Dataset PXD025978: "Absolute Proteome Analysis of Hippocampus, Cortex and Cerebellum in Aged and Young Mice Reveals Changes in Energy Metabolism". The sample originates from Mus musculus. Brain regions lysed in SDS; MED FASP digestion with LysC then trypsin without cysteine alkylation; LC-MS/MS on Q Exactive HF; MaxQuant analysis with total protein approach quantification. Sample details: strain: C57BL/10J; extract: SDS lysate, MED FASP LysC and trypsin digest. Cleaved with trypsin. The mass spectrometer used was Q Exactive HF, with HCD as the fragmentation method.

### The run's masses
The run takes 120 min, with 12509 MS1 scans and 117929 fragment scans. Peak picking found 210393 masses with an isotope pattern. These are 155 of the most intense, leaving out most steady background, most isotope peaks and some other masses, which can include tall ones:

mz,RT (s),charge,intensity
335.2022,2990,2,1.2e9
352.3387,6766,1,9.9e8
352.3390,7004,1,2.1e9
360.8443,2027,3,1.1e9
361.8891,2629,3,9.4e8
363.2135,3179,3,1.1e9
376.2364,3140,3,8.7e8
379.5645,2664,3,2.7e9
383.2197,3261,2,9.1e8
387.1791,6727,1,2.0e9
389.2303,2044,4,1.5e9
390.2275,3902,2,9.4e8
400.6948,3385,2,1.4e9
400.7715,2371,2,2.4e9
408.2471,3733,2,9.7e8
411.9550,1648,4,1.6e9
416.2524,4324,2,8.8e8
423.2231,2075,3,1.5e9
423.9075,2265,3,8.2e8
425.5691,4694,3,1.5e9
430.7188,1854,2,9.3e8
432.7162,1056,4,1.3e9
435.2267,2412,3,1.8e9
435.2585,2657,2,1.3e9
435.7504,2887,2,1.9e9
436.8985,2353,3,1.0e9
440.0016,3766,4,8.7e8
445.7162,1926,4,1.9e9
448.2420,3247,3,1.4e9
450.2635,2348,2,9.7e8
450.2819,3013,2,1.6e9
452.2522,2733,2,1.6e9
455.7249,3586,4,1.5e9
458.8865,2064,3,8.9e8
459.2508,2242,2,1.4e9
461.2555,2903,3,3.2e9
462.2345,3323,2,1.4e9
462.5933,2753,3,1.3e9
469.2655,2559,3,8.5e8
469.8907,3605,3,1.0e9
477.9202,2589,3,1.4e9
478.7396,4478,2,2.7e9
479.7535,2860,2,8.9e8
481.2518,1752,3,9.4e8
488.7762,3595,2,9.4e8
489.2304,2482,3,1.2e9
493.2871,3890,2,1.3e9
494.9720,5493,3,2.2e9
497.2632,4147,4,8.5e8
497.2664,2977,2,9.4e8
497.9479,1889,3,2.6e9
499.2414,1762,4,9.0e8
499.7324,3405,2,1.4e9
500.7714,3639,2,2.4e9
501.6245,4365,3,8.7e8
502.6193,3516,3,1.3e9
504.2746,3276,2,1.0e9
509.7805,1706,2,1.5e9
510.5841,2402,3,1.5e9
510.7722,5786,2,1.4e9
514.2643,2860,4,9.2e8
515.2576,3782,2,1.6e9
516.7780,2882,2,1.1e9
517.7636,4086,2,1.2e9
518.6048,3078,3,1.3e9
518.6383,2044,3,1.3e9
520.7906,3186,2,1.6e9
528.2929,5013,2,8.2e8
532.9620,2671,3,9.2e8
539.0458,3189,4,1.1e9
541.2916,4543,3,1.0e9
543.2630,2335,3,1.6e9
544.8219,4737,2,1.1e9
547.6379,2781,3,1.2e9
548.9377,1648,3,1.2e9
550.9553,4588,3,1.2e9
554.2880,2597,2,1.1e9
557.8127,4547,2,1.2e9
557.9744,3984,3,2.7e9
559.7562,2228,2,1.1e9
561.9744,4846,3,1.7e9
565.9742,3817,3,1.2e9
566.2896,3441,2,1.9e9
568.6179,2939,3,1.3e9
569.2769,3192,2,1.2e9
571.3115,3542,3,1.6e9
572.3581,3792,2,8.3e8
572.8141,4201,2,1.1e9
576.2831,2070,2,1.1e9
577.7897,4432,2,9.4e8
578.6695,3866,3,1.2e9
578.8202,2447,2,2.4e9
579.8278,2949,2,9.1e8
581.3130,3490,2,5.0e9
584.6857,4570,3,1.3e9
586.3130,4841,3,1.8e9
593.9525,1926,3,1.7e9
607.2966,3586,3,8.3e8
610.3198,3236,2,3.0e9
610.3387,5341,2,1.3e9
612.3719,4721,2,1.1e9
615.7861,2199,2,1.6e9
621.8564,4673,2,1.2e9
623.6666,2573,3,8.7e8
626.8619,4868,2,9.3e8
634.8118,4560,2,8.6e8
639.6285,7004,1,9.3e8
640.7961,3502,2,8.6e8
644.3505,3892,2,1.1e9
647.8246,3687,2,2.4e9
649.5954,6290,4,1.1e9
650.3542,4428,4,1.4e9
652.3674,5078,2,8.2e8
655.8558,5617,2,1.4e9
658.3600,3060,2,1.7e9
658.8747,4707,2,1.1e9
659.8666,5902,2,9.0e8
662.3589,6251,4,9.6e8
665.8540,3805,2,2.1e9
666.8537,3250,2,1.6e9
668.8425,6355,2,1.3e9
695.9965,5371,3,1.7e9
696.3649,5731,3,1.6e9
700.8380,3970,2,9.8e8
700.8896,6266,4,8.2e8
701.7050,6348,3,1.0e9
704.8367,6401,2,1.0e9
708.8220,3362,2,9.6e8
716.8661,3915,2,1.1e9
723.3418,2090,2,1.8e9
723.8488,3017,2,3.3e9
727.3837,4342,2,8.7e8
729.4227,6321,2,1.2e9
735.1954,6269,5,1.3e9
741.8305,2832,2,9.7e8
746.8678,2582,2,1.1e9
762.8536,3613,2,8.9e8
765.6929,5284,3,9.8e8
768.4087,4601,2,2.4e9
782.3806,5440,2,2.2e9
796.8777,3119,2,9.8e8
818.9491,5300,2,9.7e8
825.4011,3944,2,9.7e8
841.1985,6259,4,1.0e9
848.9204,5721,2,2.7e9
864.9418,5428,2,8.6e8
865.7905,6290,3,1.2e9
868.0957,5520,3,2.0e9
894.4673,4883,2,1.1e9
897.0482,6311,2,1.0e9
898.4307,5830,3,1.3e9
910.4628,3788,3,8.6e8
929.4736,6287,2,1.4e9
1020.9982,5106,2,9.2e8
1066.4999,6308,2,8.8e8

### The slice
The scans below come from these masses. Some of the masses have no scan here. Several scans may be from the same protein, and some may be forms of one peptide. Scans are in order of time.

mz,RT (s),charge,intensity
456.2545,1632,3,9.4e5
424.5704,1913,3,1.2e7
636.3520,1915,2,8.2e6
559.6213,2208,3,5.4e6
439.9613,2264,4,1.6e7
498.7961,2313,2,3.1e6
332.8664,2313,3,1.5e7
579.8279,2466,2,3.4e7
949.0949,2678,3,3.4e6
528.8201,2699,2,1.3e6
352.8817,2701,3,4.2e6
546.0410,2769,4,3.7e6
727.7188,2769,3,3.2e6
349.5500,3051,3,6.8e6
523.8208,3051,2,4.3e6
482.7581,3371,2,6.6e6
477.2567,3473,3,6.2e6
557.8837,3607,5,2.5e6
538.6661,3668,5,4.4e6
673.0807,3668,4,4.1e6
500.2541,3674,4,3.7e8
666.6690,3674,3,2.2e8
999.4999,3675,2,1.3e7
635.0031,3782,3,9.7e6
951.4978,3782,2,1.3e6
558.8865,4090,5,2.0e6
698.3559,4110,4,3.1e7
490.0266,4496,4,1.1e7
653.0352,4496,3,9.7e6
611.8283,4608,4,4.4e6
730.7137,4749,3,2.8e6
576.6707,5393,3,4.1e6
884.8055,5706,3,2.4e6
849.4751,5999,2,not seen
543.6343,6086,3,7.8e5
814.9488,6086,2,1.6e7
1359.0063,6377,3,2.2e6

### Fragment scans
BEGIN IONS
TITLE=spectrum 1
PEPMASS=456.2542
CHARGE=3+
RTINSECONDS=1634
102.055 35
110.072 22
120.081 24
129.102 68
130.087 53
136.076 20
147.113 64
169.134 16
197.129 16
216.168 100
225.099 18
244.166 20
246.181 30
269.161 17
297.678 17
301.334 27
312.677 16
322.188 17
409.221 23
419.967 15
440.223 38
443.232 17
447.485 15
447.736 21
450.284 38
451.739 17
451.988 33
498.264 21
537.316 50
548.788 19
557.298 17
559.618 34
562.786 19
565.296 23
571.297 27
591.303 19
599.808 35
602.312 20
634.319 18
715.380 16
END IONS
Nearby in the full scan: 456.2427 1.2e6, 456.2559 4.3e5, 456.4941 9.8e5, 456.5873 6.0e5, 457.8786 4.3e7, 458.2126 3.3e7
Assignments:
y1-H2O	129.102
y1	147.113
y1-NH3	130.087
b7++	440.223
Imm-E	102.055
y2	246.181
Imm-H	110.072
b10-NH3++	602.312
b2	225.099
Assignment: SHRQLEQLEVK
Confidence: probable, 90%
Other possibilities: nothing close
From: Rootletin (Crocc, Q8CJ40)

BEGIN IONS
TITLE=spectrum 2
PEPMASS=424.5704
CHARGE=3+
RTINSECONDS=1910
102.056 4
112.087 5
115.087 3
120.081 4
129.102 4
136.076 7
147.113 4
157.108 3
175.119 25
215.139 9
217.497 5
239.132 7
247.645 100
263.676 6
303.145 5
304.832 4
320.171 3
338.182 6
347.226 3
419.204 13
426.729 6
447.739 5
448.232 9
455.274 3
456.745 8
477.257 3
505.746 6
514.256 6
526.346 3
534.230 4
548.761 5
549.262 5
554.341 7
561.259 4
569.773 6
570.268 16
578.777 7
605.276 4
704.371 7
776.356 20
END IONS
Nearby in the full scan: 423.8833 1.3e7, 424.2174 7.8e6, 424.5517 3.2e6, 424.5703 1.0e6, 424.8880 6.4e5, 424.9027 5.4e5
Assignments:
b5	554.341
y5++	303.145
Imm-R-NH3	112.087
y1	147.113
Imm-E	102.056
y5	605.276
y1-H2O	129.102
a5	526.346
b4	455.274
Assignment: AVRQVIEEAEK
Confidence: probable, 90%
Other possibilities: nothing close
From: Diacylglycerol kinase eta (Dgkh, D3YXJ0)

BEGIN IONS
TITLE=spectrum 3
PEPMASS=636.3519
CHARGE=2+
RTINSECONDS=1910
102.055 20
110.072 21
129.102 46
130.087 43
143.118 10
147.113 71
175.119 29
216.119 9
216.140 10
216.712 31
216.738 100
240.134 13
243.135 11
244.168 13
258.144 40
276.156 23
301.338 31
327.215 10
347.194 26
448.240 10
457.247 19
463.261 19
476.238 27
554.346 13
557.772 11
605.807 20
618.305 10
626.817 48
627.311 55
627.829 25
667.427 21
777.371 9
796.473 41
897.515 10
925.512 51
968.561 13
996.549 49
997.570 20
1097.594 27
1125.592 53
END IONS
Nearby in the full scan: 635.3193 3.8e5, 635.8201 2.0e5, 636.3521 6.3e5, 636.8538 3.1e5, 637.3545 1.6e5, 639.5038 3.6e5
Assignments:
y1	147.113
b10	1125.592
b8	925.512
b9	996.549
y1-H2O	129.102
y1-NH3	130.087
b7	796.473
y2-H2O	258.144
a10	1097.594
y4	476.238
y3	347.194
y2	276.156
b6	667.427
Imm-E	102.055
b8++	463.261
b5	554.346
a9	968.561
int(IE)	243.135
a2	143.118
a8	897.515
b3	327.215
Assignment: AVRQVIEEAEK
Confidence: confident, 99%
Other possibilities: nothing close
From: Diacylglycerol kinase eta (Dgkh, D3YXJ0)

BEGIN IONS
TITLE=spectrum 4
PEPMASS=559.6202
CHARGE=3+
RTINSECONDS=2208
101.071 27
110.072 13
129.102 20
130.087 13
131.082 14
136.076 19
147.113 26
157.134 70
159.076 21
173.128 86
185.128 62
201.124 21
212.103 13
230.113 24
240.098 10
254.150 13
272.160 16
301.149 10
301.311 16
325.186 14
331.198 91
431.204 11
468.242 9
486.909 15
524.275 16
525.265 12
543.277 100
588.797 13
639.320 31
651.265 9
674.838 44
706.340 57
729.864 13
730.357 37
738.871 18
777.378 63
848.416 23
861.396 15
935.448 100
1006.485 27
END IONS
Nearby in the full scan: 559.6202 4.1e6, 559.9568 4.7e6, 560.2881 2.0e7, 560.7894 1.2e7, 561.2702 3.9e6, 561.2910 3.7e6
Assignments:
a2	173.128
y12++	674.838
y13-NH3++	730.357
y11++	639.320
Imm-Q	101.071
y1	147.113
b2	201.124
y1-H2O	129.102
y13++	738.871
y9++	524.275
y10++	588.797
y13-H2O++	729.864
y1-NH3	130.087
int(QAT)	301.149
Assignment: SLQATESELRASQEK
Confidence: probable, 90%
Other possibilities: nothing close
From: Rootletin (Crocc, Q8CJ40)
Looks chimeric with: LASAAYPDPSK/2 at m/z 560.29, with b2 185.128, b3 272.160, y3 331.198, y5 543.277, y6 706.340, y7 777.378, y8 848.416, y9 935.448, y10 1006.485

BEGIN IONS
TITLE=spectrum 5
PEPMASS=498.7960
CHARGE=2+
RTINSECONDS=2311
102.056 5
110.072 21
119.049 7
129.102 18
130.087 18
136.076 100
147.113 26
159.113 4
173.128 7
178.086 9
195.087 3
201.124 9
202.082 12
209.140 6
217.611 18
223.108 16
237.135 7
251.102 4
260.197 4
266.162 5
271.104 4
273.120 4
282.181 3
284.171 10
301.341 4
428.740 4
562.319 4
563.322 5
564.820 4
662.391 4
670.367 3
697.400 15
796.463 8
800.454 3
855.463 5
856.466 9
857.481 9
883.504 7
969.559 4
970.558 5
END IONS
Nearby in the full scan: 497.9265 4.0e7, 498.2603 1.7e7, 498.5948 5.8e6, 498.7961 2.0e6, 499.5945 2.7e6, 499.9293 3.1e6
Assignments:
y1	147.113
Imm-H	110.072
y1-H2O	129.102
y1-NH3	130.087
y6	697.400
y2	284.171
b2	201.124
y7	796.463
y8	883.504
a2	173.128
y2-H2O	266.162
b3-H2O	282.181
Assignment: LSVSQVVHK
Confidence: confident, 99%
Other possibilities: nothing close
From: Serine protease inhibitor A3K (Serpina3k, P07759) (or a close relative)

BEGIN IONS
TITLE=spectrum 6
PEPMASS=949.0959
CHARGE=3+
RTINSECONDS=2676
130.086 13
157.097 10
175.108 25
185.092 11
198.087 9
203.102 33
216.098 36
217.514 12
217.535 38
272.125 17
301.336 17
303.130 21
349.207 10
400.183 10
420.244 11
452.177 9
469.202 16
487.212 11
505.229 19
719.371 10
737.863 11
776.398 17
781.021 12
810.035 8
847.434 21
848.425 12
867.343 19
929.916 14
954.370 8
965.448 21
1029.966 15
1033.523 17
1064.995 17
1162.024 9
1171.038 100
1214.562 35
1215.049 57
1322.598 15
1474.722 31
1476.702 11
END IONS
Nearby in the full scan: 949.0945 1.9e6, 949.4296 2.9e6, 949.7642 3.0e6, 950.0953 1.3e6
Assignments:
y24++	1171.038
int(SQ)	216.098
y25++	1214.562
b2	203.102
y15	1474.722
y3++	175.108
y9	847.434
y20++	965.448
int(SQS)	303.130
b5	505.229
y22++	1064.995
y8	776.398
y11	1033.523
b3-H2O	272.125
y19++	929.916
y1-NH3	130.086
b5-H2O	487.212
b2-H2O	185.092
y15++	737.863
y4	420.244
b4-H2O	400.183
y3	349.207
y7	719.371
y24-H2O++	1162.024
int(SQ-H2O)	198.087
Assignment: TTSQSPDAQASCGHPQTDSVAGPAMATTK
Confidence: probable, 90%
Other possibilities: nothing close
From: Diacylglycerol kinase eta (Dgkh, D3YXJ0)

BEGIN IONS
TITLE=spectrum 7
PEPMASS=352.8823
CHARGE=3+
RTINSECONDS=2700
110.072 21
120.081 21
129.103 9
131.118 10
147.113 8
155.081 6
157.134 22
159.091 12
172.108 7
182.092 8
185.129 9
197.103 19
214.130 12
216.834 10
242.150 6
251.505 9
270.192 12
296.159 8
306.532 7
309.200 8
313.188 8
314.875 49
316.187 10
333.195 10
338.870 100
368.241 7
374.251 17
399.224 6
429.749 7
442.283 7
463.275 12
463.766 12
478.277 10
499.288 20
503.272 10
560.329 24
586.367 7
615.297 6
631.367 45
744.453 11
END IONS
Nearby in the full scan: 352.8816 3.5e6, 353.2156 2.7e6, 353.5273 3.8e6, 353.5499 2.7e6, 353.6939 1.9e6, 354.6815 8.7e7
Assignments:
y5	631.367
y4	560.329
y3	374.251
Imm-W	159.091
y8-NH3++	463.766
y6	744.453
y5++	316.187
y1-H2O	129.103
b3	313.188
b3-NH3	296.159
y1	147.113
b2	242.150
Assignment: IQAIAWARK
Confidence: confident, 99%
Other possibilities: nothing close
From: CTP synthase 1 (Ctps1, P70698)

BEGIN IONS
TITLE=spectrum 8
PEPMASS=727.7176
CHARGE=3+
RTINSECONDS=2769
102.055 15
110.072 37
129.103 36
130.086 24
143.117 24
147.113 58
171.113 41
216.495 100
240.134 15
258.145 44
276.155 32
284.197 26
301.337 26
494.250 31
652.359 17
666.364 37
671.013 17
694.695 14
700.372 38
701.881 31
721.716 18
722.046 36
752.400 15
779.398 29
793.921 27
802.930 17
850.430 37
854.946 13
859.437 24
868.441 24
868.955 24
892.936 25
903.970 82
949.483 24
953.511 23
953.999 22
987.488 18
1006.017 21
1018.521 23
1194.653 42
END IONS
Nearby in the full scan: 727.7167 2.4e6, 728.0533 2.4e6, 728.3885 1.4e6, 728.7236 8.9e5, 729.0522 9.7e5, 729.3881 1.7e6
Assignments:
b17++	903.970
y1	147.113
y2-H2O	258.145
b11	1194.653
b2	171.113
b12++	666.364
Imm-H	110.072
y8	850.430
prec-NH3+++	722.046
y1-H2O	129.103
y2	276.155
b13++	701.881
y9++	494.250
y7	779.398
b15-H2O++	793.921
b3	284.197
y16++	892.936
b16-H2O++	859.437
y1-NH3	130.086
b16++	868.441
a2	143.117
y17++	949.483
b18++	953.511
y18++	1006.017
y9	987.488
prec-H2O+++	721.716
y18+++	671.013
b15++	802.930
b14++	752.400
Imm-E	102.055
y19+++	694.695
Assignment: VALLGRQQQAEHATTMAVEK
Confidence: confident, 99%
Other possibilities: nothing close
From: Rootletin (Crocc, Q8CJ40)

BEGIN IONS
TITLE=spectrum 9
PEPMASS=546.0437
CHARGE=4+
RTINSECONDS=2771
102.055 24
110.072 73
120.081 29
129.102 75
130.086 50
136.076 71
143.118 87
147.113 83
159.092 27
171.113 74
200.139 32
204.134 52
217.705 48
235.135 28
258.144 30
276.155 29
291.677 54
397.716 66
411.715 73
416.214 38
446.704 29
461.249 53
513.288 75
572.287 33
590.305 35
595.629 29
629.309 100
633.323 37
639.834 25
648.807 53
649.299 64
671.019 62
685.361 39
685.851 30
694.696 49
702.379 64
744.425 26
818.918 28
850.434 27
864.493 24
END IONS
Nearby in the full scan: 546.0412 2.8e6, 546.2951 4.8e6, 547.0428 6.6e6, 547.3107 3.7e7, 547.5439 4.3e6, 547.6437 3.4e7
Same neutral mass as scan 8, at another charge and at about the same time. Shared peaks include scan 8's b2, y1, y2, y8, y18+++ and y19+++.
Assignments:
a2	143.118
y1	147.113
y1-H2O	129.102
b2	171.113
Imm-H	110.072
y18+++	671.019
y1-NH3	130.086
y19+++	694.696
y17+++	633.323
y2-H2O	258.144
y16+++	595.629
y2	276.155
y8	850.434
Imm-E	102.055
Assignment: VALLGRQQQAEHATTMAVEK
Confidence: probable, 90%
Other possibilities: nothing close
From: Rootletin (Crocc, Q8CJ40)

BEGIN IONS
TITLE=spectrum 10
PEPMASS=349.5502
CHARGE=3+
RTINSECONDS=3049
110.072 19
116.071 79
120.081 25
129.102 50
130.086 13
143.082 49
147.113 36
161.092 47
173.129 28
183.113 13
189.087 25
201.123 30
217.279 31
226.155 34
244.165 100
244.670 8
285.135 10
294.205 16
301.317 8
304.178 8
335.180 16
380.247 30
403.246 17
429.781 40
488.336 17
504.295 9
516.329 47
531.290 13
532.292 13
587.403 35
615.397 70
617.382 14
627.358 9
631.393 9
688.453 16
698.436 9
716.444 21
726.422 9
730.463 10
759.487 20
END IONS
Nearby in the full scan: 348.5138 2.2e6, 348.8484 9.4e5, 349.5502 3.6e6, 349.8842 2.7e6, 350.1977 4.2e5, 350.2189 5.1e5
Assignments:
y2	244.165
y1-H2O	129.102
int(VFRI)	516.329
a2	161.092
y7++	429.781
y1	147.113
y2-H2O	226.155
y6++	380.247
b2	189.087
Imm-F	120.081
y6	759.487
int(VFR)	403.246
y1-NH3	130.086
int(TVFR)	504.295
Assignment: STVFRIVPK
Confidence: confident, 99%
Other possibilities: nothing close
From: Diacylglycerol kinase eta (Dgkh, D3YXJ0)

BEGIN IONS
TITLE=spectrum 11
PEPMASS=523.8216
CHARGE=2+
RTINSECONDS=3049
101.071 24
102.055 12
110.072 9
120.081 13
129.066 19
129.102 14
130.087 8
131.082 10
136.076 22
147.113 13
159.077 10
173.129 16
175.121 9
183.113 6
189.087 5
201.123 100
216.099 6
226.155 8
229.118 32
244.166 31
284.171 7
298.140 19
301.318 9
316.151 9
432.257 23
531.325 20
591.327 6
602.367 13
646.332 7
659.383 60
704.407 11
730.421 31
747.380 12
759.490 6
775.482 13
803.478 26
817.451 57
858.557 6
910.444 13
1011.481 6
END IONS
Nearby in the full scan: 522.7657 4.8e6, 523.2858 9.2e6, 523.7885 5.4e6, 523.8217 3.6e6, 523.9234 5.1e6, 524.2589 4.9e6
The same neutral mass as scan 10, at another charge and at about the same time. Shared peaks include that scan's b2, y1, y2 and y6.
Assignments:
y2	244.166
b7	803.478
y1-H2O	129.102
y1	147.113
Imm-F	120.081
a7	775.482
b6	704.407
y2-H2O	226.155
y1-NH3	130.087
y7	858.557
y6	759.490
b5	591.327
b2	189.087
Assignment: STVFRIVPK
Confidence: confident, 99%
Other possibilities: nothing close
From: Diacylglycerol kinase eta (Dgkh, D3YXJ0)
Looks chimeric with: DLSAGAVSAVR/2 at m/z 523.29, with b2 229.118, b3 316.151, y4 432.257, y5 531.325, y7 659.383, y8 730.421, y9 817.451

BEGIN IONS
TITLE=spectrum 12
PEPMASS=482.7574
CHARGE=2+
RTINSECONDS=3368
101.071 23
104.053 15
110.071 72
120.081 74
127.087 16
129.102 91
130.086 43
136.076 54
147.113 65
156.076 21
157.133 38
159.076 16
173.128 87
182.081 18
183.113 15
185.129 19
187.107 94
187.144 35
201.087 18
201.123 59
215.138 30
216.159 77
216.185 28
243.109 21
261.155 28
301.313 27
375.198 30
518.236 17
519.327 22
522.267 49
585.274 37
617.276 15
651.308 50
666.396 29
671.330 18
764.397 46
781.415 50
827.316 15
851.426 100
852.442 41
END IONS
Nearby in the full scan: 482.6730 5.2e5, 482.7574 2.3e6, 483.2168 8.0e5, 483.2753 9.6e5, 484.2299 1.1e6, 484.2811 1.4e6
Assignments:
y7	851.426
y1-H2O	129.102
a2	173.128
Imm-F	120.081
y1	147.113
b2	201.123
y5	651.308
y4	522.267
y6	764.397
y1-NH3	130.086
y3	375.198
y2	261.155
b2-H2O	183.113
Assignment: ISLEFNNK
Confidence: confident, 99%
Other possibilities: nothing close
From: Diacylglycerol kinase eta (Dgkh, D3YXJ0)

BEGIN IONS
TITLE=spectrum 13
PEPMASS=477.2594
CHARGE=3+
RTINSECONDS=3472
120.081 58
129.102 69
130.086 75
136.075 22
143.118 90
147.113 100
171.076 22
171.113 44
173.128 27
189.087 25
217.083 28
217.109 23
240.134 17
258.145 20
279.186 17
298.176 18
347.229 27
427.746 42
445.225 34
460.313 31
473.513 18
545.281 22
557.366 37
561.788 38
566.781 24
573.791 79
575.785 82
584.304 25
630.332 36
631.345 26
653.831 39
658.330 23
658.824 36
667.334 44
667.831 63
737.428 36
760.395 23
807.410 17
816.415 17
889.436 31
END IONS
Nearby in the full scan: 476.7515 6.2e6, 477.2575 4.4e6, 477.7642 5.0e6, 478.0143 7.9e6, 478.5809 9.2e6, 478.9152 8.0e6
Assignments:
y1	147.113
a2	143.118
y11++	573.791
y1-NH3	130.086
y1-H2O	129.102
b2	171.113
y12++	630.332
y8++	445.225
y8	889.436
y7	760.395
y10++	545.281
y2-H2O	258.145
Assignment: GLLGSLEEARGAEK
Confidence: confident, 99%
Other possibilities: nothing close
From: Rootletin (Crocc, Q8CJ40)

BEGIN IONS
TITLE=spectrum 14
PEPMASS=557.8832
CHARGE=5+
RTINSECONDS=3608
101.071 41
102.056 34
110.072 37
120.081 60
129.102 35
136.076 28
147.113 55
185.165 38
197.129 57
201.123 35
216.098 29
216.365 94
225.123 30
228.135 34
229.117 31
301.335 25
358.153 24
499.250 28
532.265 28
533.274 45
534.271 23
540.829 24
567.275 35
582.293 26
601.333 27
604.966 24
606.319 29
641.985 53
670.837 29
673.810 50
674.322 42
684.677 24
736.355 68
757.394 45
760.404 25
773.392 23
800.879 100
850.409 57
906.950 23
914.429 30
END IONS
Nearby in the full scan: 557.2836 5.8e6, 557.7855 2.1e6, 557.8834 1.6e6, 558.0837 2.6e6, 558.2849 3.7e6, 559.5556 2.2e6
Assignments:
y14++	800.879
y13++	736.355
y15++	850.409
y1	147.113
Imm-Q	101.071
Imm-H	110.072
y2-NH3	201.123
y15+++	567.275
y1-H2O	129.102
Imm-E	102.056
b2	228.135
y11++	606.319
y12++	670.837
b5-H2O	499.250
y16+++	604.966
y16++	906.950
Assignment: VQTSTLSQQLVEMEAERDHAASRAK
Confidence: probable, 90%
Other possibilities: nothing close
From: Rootletin (Crocc, Q8CJ40)

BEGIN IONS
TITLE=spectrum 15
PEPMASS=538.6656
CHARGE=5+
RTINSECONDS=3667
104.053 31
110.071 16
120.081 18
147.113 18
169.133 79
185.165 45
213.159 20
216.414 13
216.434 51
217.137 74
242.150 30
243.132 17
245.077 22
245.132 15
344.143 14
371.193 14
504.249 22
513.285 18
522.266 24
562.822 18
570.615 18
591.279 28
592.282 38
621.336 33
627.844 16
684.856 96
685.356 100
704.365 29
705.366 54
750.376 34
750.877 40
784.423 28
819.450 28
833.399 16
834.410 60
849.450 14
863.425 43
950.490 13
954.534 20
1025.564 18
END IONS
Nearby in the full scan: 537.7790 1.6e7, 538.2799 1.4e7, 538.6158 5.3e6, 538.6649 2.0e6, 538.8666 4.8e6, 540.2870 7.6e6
Assignments:
y23+++	834.410
y24+++	863.425
b6	621.336
Imm-M	104.053
y8	819.450
b5	522.266
b5-H2O	504.249
y1	147.113
y16+++	570.615
Imm-H	110.071
b8	849.450
y9	950.490
Assignment: TSHPVVIDMPEHNPGQMGGTMRLGK
Confidence: probable, 90%
Other possibilities: nothing close
From: CTP synthase 1 (Ctps1, P70698)
Looks chimeric with: LMDEVAGIVAARHCK/3 at m/z 538.28, with b2 245.132, y6 685.356, y7 784.423, y9 954.534, y10 1025.564

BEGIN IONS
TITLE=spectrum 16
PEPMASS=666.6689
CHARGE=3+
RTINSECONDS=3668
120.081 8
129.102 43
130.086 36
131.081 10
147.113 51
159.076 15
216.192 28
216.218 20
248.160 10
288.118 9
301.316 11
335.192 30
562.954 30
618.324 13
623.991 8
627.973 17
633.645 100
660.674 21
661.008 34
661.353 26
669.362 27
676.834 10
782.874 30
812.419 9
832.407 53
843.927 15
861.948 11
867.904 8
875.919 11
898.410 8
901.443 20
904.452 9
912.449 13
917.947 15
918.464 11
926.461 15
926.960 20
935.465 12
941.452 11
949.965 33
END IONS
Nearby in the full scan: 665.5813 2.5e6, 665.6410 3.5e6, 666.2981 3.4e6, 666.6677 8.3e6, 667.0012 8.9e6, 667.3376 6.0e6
Assignments:
y16+++	633.645
b14++	832.407
y1	147.113
y1-H2O	129.102
y1-NH3	130.086
y16++	949.965
y14+++	562.954
y3	335.192
y11++	669.362
y15++	901.443
y14++	843.927
y16-NH3++	941.452
b15++	875.919
y2	248.160
Imm-F	120.081
Assignment: VPDFSDYRRAEVLDSTK
Confidence: probable, 90%
Other possibilities: nothing close
From: Cytochrome b-c1 complex subunit Rieske, mitochondrial (Uqcrfs1, Q9CR68)

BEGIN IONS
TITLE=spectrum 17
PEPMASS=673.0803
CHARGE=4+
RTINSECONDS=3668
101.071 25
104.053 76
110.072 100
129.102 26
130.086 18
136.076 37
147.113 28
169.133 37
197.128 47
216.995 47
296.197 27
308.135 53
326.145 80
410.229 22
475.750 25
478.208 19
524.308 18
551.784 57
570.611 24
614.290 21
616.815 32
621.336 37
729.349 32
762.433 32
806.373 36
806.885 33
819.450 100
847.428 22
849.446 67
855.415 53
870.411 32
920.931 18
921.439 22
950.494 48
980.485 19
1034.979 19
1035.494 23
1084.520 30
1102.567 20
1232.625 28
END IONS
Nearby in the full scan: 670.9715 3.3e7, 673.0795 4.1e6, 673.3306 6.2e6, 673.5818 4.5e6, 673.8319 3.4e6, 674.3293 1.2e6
Same neutral mass as scan 15, at another charge and at about the same time. The peaks in common include scan 15's b6, b8, y1, y8, y9 and y16+++.
Assignments:
y8	819.450
Imm-H	110.072
b3	326.145
Imm-M	104.053
b8	849.446
b3-H2O	308.135
y16++	855.415
y9	950.494
int(PV)	197.128
b6	621.336
int(PV-CO)	169.133
b15++	806.373
y15++	806.885
y12++	616.815
b13++	729.349
y7	762.433
b16++	870.411
y20++	1084.520
y12	1232.625
y1	147.113
int(PVV)	296.197
y1-H2O	129.102
Imm-Q	101.071
y9++	475.750
y16+++	570.611
y17++ isotope	921.439
y8++	410.229
y17+++	614.290
y19++	1034.979
int(PEHN)	478.208
b9	980.485
int(PVVID)	524.308
y1-NH3	130.086
y17++	920.931
Assignment: TSHPVVIDMPEHNPGQMGGTMRLGK
Confidence: confident, 99%
Other possibilities: nothing close
From: CTP synthase 1 (Ctps1, P70698)

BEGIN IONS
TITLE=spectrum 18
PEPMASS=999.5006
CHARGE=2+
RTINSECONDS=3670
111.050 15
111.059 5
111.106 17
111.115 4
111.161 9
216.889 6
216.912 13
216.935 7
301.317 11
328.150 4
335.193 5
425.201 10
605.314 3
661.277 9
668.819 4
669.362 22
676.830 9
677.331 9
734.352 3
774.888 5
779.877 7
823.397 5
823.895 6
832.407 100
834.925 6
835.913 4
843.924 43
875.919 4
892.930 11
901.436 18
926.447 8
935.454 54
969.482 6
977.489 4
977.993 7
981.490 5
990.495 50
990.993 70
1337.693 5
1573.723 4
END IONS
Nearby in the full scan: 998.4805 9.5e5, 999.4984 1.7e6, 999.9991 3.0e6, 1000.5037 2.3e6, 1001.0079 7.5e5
The same neutral mass as scan 16, at another charge and at about the same time. Shared peaks include that scan's b14++, b15++, y3, y11++, y14++ and y15++.
Assignments:
b14++	832.407
prec-NH3++	990.993
prec-H2O++	990.495
y14++	843.924
y11++	669.362
y15++	901.436
y15-NH3++	892.930
b6	661.277
b16++	926.447
y14-H2O++	834.925
b14-NH3++	823.895
y3	335.193
b14-H2O++	823.397
b13++	774.888
y11	1337.693
b11++	668.819
b15++	875.919
Assignment: VPDFSDYRRAEVLDSTK
Confidence: confident, 99%
Other possibilities: nothing close
From: Cytochrome b-c1 complex subunit Rieske, mitochondrial (Uqcrfs1, Q9CR68)

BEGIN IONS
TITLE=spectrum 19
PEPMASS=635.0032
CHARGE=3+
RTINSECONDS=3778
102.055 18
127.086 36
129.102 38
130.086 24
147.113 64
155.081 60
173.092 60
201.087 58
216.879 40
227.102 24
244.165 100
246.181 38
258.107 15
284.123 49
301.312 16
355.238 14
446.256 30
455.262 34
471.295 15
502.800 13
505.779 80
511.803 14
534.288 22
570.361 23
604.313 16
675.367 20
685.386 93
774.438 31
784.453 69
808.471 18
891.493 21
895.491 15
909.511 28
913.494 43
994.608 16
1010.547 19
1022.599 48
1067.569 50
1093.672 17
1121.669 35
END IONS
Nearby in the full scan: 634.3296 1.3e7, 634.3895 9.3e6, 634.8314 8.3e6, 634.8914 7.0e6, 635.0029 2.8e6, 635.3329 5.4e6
Assignments:
y1	147.113
y1-H2O	129.102
y8	774.438
y1-NH3	130.086
y7	675.367
Imm-E	102.055
Assignment: AQDRTLENTVVAEAVASK selected as M+1
Confidence: possible, 60%
Other possibilities: other (possible, 40%)
From: Diacylglycerol kinase eta (Dgkh, D3YXJ0), if the peptide is right

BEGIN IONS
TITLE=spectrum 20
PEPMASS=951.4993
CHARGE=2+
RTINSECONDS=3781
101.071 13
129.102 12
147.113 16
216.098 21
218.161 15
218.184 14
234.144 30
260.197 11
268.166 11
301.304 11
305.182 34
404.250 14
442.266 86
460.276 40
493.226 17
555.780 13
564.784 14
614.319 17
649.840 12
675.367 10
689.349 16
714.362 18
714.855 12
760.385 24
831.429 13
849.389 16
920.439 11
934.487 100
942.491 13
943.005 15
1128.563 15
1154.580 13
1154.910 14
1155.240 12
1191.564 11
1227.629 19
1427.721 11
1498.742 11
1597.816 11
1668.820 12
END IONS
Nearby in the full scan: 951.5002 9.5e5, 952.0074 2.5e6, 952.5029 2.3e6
Assignments:
y3	305.182
y2	234.144
b11	1227.629
b13++	714.362
b11++	614.319
y1	147.113
b10	1128.563
y4	404.250
b10++	564.784
prec-H2O++	942.491
b10-H2O++	555.780
Imm-Q	101.071
b12++	649.840
y1-H2O	129.102
b14	1498.742
b15	1597.816
b13	1427.721
y7	675.367
Assignment: AQDRTLENTVVAEAVASK
Confidence: probable, 90%
Other possibilities: nothing close
From: Diacylglycerol kinase eta (Dgkh, D3YXJ0)

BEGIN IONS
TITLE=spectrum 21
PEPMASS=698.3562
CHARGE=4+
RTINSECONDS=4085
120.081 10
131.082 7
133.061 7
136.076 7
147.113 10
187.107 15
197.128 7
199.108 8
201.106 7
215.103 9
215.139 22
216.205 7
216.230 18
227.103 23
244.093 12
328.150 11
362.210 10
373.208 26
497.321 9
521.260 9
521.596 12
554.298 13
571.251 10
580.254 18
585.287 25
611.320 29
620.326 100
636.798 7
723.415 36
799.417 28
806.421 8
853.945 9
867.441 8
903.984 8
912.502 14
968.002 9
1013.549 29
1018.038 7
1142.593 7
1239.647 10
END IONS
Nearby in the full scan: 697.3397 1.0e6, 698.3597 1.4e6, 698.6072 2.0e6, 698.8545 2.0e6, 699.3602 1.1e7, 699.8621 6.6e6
Assignments:
y6++	373.208
a2	215.139
y9++	554.298
y1	147.113
y16++	968.002
y14++	853.945
Assignment: EIDQEAAVEVSQLRDPQHDLDRVK
Confidence: possible, 60%
Other possibilities: other (possible, 40%)
From: Cytochrome b-c1 complex subunit Rieske, mitochondrial (Uqcrfs1, Q9CR68), if the peptide is right

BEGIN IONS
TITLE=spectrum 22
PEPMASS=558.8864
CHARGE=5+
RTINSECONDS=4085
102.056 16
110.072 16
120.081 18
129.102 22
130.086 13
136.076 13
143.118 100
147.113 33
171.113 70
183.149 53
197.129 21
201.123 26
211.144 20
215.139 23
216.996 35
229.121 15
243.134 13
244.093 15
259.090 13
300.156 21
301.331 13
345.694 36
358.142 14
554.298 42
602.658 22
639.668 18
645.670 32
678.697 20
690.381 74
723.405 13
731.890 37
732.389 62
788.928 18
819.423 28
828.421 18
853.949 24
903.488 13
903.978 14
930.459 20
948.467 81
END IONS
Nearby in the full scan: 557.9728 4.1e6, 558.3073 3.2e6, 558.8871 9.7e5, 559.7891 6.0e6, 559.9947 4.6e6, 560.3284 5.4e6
Assignments:
y9++	554.298
y1	147.113
y16+++	645.670
y14++	853.949
a2	215.139
y15+++	602.658
y1-H2O	129.102
int(AVE)	300.156
y17+++	678.697
a1	102.056
Imm-H	110.072
b2	243.134
y1-NH3	130.086
y15++	903.488
Assignment: EIDQEAAVEVSQLRDPQHDLDRVK
Confidence: probable, 90%
Other possibilities: nothing close
From: Cytochrome b-c1 complex subunit Rieske, mitochondrial (Uqcrfs1, Q9CR68)

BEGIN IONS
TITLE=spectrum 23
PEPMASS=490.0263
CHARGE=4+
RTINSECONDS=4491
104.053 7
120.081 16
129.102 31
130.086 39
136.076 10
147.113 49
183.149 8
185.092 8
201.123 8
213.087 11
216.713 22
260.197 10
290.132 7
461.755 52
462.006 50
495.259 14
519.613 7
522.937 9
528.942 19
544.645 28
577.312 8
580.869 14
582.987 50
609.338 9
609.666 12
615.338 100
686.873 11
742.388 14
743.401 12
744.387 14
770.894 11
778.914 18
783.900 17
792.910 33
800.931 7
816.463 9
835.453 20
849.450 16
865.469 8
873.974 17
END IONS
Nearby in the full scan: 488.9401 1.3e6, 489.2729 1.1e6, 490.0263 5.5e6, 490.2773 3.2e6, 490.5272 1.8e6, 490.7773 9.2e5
Assignments:
y15+++	615.338
y15++++	461.755
y15++++ isotope	462.006
y14+++	582.987
y1	147.113
y1-NH3	130.086
y1-H2O	129.102
y13+++	544.645
y14++	873.974
Imm-F	120.081
b14++	849.450
y9++	580.869
int(PD)	213.087
y2	260.197
y13++	816.463
y14-NH3++	865.469
a2	183.149
int(PD-CO)	185.092
Assignment: IPDEINDRVRFLQTIK
Confidence: probable, 90%
Other possibilities: nothing close
From: Programmed cell death protein 10 (Pdcd10, Q8VE70)

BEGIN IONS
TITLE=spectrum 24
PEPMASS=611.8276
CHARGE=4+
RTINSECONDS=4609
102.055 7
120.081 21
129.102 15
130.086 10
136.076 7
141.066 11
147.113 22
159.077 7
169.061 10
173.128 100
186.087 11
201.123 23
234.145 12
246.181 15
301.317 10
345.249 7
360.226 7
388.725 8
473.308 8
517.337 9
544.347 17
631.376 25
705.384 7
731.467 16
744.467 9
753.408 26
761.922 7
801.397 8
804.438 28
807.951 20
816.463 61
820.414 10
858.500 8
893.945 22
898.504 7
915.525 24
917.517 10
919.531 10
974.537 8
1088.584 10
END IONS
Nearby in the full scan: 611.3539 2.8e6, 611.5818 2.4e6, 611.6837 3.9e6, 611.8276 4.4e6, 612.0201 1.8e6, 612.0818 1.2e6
Assignments:
int(SL-CO)	173.128
y20+++	753.408
int(SL)	201.123
b16++	893.945
y1	147.113
Imm-F	120.081
y5	544.347
y2	246.181
y1-H2O	129.102
b2	186.087
b2-NH3	169.061
y1-NH3	130.086
b15-H2O++	820.414
y4	473.308
Imm-E	102.055
y3	360.226
Assignment: ANPRFPESLTRDTATEIAINVK selected as M+1
Confidence: probable, 90%
Other possibilities: nothing close
From: Diacylglycerol kinase eta (Dgkh, D3YXJ0)

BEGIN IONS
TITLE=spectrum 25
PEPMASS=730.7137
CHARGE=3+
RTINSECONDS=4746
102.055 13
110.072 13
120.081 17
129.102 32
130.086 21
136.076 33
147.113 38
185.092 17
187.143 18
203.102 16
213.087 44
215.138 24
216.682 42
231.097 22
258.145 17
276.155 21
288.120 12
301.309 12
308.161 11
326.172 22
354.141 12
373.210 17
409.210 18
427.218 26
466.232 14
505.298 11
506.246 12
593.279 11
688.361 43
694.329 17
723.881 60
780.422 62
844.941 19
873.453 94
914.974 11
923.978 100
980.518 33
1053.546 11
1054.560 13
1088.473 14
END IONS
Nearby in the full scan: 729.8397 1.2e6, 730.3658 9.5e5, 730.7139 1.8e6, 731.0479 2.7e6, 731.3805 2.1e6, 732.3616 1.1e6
Assignments:
y17++	923.978
y16++	873.453
y14++	780.422
y13++	723.881
b2-H2O	213.087
y12++	688.361
y1	147.113
y18++	980.518
y1-H2O	129.102
b4-H2O	427.218
int(TL)	215.138
b2	231.097
b3-H2O	326.172
y1-NH3	130.086
y2	276.155
y15++	844.941
int(TL-CO)	187.143
y2-H2O	258.145
int(TLTG)	373.210
y6	694.329
y3++	203.102
a1	102.055
y4	506.246
int(TGE)	288.120
y17-H2O++	914.974
y5	593.279
Assignment: ETLTGELAGLRQQVTSTEEK
Confidence: confident, 99%
Other possibilities: nothing close
From: Rootletin (Crocc, Q8CJ40)

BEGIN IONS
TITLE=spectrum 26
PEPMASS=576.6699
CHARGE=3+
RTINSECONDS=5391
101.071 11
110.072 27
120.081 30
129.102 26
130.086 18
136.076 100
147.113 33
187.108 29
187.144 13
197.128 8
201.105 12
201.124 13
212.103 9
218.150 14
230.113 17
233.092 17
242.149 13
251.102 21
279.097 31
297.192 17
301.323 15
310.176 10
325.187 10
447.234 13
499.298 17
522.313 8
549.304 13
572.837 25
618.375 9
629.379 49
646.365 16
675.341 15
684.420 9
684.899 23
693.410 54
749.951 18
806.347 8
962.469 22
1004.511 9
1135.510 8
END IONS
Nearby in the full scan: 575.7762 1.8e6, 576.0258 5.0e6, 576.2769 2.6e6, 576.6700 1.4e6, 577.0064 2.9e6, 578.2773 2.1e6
Assignments:
y13++	693.410
y12++	629.379
y1	147.113
y1-H2O	129.102
y11++	572.837
y13-NH3++	684.899
y14++	749.951
y1-NH3	130.086
b3	230.113
y2	218.150
y2-NH3	201.124
int(GAL)	242.149
a2	101.071
b4-H2O	325.187
b3-H2O	212.103
y10++	522.313
Assignment: AGTLQLTVERLSGALAK
Confidence: probable, 90%
Other possibilities: nothing close
From: Rootletin (Crocc, Q8CJ40)

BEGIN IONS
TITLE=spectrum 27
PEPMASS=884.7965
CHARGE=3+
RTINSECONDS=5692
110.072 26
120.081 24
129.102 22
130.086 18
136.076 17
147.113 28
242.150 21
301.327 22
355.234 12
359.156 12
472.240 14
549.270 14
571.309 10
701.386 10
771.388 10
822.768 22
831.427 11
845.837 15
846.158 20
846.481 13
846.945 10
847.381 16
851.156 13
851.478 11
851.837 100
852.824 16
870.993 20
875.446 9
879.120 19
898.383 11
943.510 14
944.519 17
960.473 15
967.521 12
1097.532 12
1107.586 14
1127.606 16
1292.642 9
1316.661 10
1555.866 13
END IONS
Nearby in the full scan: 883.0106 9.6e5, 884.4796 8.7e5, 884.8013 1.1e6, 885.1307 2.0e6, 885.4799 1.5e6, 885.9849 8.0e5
Assignments:
y1	147.113
Imm-H	110.072
y1-H2O	129.102
y22+++	822.768
prec-NH3+++	879.120
y1-NH3	130.086
b11	1127.606
y7	847.381
y8	960.473
y9++	549.270
b9++	472.240
y9	1097.532
b18++	967.521
b16++	846.945
Assignment: ADLSARVTELALSVEHLQNQNSEK
Confidence: probable, 90%
Other possibilities: nothing close
From: Rootletin (Crocc, Q8CJ40)

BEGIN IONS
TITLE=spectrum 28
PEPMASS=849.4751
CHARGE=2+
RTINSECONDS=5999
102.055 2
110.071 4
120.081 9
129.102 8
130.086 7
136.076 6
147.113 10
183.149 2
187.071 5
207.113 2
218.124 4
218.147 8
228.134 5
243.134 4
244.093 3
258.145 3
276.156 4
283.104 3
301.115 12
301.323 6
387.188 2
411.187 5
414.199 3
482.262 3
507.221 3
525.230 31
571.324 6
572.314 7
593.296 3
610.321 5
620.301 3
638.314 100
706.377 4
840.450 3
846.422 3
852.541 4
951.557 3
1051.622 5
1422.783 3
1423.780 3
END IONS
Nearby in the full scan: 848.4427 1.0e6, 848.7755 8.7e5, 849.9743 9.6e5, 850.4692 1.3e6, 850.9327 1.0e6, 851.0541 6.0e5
Assignments:
y1	147.113
y1-H2O	129.102
y1-NH3	130.086
b9	1051.622
b2	243.134
y2	276.156
y2-H2O	258.145
b12 isotope	1423.780
y7	846.422
b12	1422.783
Imm-E	102.055
y3-H2O	387.188
Assignment: LELNRLIAQLEEEK
Confidence: probable, 90%
Other possibilities: nothing close
From: Rootletin (Crocc, Q8CJ40)

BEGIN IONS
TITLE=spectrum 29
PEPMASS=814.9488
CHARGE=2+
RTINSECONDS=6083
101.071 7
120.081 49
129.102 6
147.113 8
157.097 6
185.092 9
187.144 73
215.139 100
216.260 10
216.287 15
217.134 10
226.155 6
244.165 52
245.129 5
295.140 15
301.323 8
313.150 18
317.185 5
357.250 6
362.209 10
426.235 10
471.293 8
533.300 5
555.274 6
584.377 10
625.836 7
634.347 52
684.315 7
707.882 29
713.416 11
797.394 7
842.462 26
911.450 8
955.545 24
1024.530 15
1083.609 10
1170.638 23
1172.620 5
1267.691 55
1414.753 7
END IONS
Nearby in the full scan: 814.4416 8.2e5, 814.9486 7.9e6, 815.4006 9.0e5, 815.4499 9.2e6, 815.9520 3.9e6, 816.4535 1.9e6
Assignments:
b2	215.139
a2	187.144
y11	1267.691
y11++	634.347
y2	244.165
Imm-F	120.081
y12++	707.882
y7	842.462
y8	955.545
y10	1170.638
int(PSQ)	313.150
int(PSQ-H2O)	295.140
y6	713.416
int(FP-CO)	217.134
y9	1083.609
b3	362.209
int(PSQI)	426.235
y5	584.377
int(PS)	185.092
y4	471.293
y1	147.113
y12	1414.753
Imm-Q	101.071
y11-NH3++	625.836
int(PSQIEE)	684.315
y3	357.250
int(PS-CO)	157.097
y2-H2O	226.155
y1-H2O	129.102
int(PSQIE)	555.274
int(FP)	245.129
y9-H2O++	533.300
Assignment: TLFPSQIEELNLPK
Confidence: confident, 99%
Other possibilities: nothing close
From: Serine protease inhibitor A3K (Serpina3k, P07759)

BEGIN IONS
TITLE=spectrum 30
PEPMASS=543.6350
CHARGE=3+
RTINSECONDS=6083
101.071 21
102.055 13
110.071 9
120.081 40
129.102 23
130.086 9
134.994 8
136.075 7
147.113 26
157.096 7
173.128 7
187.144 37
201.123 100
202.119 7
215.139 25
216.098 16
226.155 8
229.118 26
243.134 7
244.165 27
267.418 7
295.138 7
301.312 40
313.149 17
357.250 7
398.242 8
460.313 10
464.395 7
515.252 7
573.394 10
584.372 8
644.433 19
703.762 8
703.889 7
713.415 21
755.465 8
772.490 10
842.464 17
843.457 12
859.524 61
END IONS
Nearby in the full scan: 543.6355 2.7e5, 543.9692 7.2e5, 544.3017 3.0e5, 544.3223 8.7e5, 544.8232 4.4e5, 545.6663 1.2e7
The same neutral mass as scan 29, at another charge and at about the same time. Shared peaks include scan 29's b2, y1, y2, y3, y5, y6 and y7.
Assignments:
Imm-F	120.081
a2	187.144
y2	244.165
y1	147.113
b2	215.139
y1-H2O	129.102
Imm-Q	101.071
y6	713.415
y7	842.464
int(PSQ)	313.149
Imm-E	102.055
y1-NH3	130.086
y2-H2O	226.155
y5	584.372
int(PSQ-H2O)	295.138
y3	357.250
Assignment: TLFPSQIEELNLPK
Confidence: confident, 99%
Other possibilities: nothing close
From: Serine protease inhibitor A3K (Serpina3k, P07759)
Looks chimeric with: DLSQALSLIK/2 at m/z 544.33, with b2 229.118, y4 460.313, y5 573.394, y6 644.433, y7 772.490, y8 859.524

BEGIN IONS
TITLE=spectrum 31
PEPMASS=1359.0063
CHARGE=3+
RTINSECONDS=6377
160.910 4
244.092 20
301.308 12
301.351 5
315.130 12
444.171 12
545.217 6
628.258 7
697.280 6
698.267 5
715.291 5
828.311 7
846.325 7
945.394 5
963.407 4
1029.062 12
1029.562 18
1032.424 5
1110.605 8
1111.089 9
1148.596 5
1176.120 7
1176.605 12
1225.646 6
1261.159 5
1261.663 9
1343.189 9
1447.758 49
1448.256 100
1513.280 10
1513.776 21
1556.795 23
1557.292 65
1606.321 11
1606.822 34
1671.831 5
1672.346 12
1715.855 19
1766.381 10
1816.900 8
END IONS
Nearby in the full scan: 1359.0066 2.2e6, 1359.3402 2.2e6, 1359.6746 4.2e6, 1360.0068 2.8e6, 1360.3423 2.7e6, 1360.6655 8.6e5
Assignments:
y25++ isotope	1448.256
y27++ isotope	1557.292
y25++	1447.758
y28++ isotope	1606.822
y27++	1556.795
y26++ isotope	1513.776
b2	244.092
y18++ isotope	1029.562
b3	315.130
y18++	1029.062
b4	444.171
y29++ isotope	1672.346
y28++	1606.321
y26++	1513.280
y22++ isotope	1261.663
y19++	1110.605
y20++	1176.120
b8-H2O	846.325
b6-H2O	628.258
b5	545.217
y21++	1225.646
y22++	1261.159
b9-H2O	945.394
b10-H2O	1032.424
y29++	1671.831
b7-H2O	715.291
b9	963.407
Assignment: NEAETTSMVSMPLYAVMYPVFNELERVNLSAAQTLR
Confidence: probable, 90%
Other possibilities: nothing close
From: Programmed cell death protein 10 (Pdcd10, Q8VE70)

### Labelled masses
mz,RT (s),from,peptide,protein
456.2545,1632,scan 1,SHRQLEQLEVK,Crocc
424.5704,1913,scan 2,AVRQVIEEAEK,Dgkh
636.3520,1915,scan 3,AVRQVIEEAEK,Dgkh
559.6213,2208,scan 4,SLQATESELRASQEK,Crocc
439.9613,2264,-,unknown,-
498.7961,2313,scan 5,LSVSQVVHK,Serpina3k (or a close relative)
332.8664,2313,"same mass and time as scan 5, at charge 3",LSVSQVVHK,Serpina3k (or a close relative)
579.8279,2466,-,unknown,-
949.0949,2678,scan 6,TTSQSPDAQASCGHPQTDSVAGPAMATTK,Dgkh
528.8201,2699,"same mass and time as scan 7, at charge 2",IQAIAWARK,Ctps1
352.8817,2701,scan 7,IQAIAWARK,Ctps1
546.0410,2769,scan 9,VALLGRQQQAEHATTMAVEK,Crocc
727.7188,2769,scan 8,VALLGRQQQAEHATTMAVEK,Crocc
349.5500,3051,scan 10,STVFRIVPK,Dgkh
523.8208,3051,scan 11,STVFRIVPK,Dgkh
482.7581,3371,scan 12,ISLEFNNK,Dgkh
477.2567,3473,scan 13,GLLGSLEEARGAEK,Crocc
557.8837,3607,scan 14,VQTSTLSQQLVEMEAERDHAASRAK,Crocc
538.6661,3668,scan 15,TSHPVVIDMPEHNPGQMGGTMRLGK,Ctps1
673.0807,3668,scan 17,TSHPVVIDMPEHNPGQMGGTMRLGK,Ctps1
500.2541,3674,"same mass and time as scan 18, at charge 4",VPDFSDYRRAEVLDSTK,Uqcrfs1
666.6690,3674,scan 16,VPDFSDYRRAEVLDSTK,Uqcrfs1
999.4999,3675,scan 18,VPDFSDYRRAEVLDSTK,Uqcrfs1
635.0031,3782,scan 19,AQDRTLENTVVAEAVASK selected as M+1 (uncertain),"Dgkh, if the peptide is right"
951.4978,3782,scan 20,AQDRTLENTVVAEAVASK,Dgkh
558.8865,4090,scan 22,EIDQEAAVEVSQLRDPQHDLDRVK,Uqcrfs1
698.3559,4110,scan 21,EIDQEAAVEVSQLRDPQHDLDRVK (uncertain),"Uqcrfs1, if the peptide is right"
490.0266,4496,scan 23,IPDEINDRVRFLQTIK,Pdcd10
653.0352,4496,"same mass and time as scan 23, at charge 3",IPDEINDRVRFLQTIK,Pdcd10
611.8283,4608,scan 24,ANPRFPESLTRDTATEIAINVK selected as M+1,Dgkh
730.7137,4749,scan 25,ETLTGELAGLRQQVTSTEEK,Crocc
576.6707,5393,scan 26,AGTLQLTVERLSGALAK,Crocc
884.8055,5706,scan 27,ADLSARVTELALSVEHLQNQNSEK,Crocc
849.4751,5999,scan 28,LELNRLIAQLEEEK,Crocc
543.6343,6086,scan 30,TLFPSQIEELNLPK,Serpina3k
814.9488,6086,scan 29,TLFPSQIEELNLPK,Serpina3k
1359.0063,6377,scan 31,NEAETTSMVSMPLYAVMYPVFNELERVNLSAAQTLR,Pdcd10

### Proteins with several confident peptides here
- Scans 1, 4, 8, 9, 13, 14, 25, 26, 27 and 28: 9 peptides of Rootletin (Crocc, Q8CJ40). These scans cover residues 395-418, 665-675, 754-787, 943-962, 1366-1379, 1523-1547, 1601-1615 and 1693-1709 of its 2009 residues.
- Scans 2, 3, 6, 10, 11, 12, 20 and 24: 6 peptides of Diacylglycerol kinase eta (Dgkh, D3YXJ0). These scans cover residues 526-543, 624-634, 673-701, 775-782, 1026-1047 and 1116-1124 of its 1211 residues. Scan 19 may belong here too.
- Scans 5, 29 and 30: 2 peptides of Serine protease inhibitor A3K (Serpina3k, P07759). These scans cover residues 301-314 and 352-360 of its 418 residues. 1 of the peptides could also come from a close relative.
- Scans 7, 15 and 17: 2 peptides of CTP synthase 1 (Ctps1, P70698). These scans cover residues 382-390 and 428-452 of its 591 residues.
- Scans 16, 18 and 22: 2 peptides of Cytochrome b-c1 complex subunit Rieske, mitochondrial (Uqcrfs1, Q9CR68). These scans cover residues 85-101 and 183-206 of its 274 residues. Scan 21 may belong here too.
- Scans 23 and 31: 2 peptides of Programmed cell death protein 10 (Pdcd10, Q8VE70). These scans cover residues 10-45 and 117-132 of its 212 residues.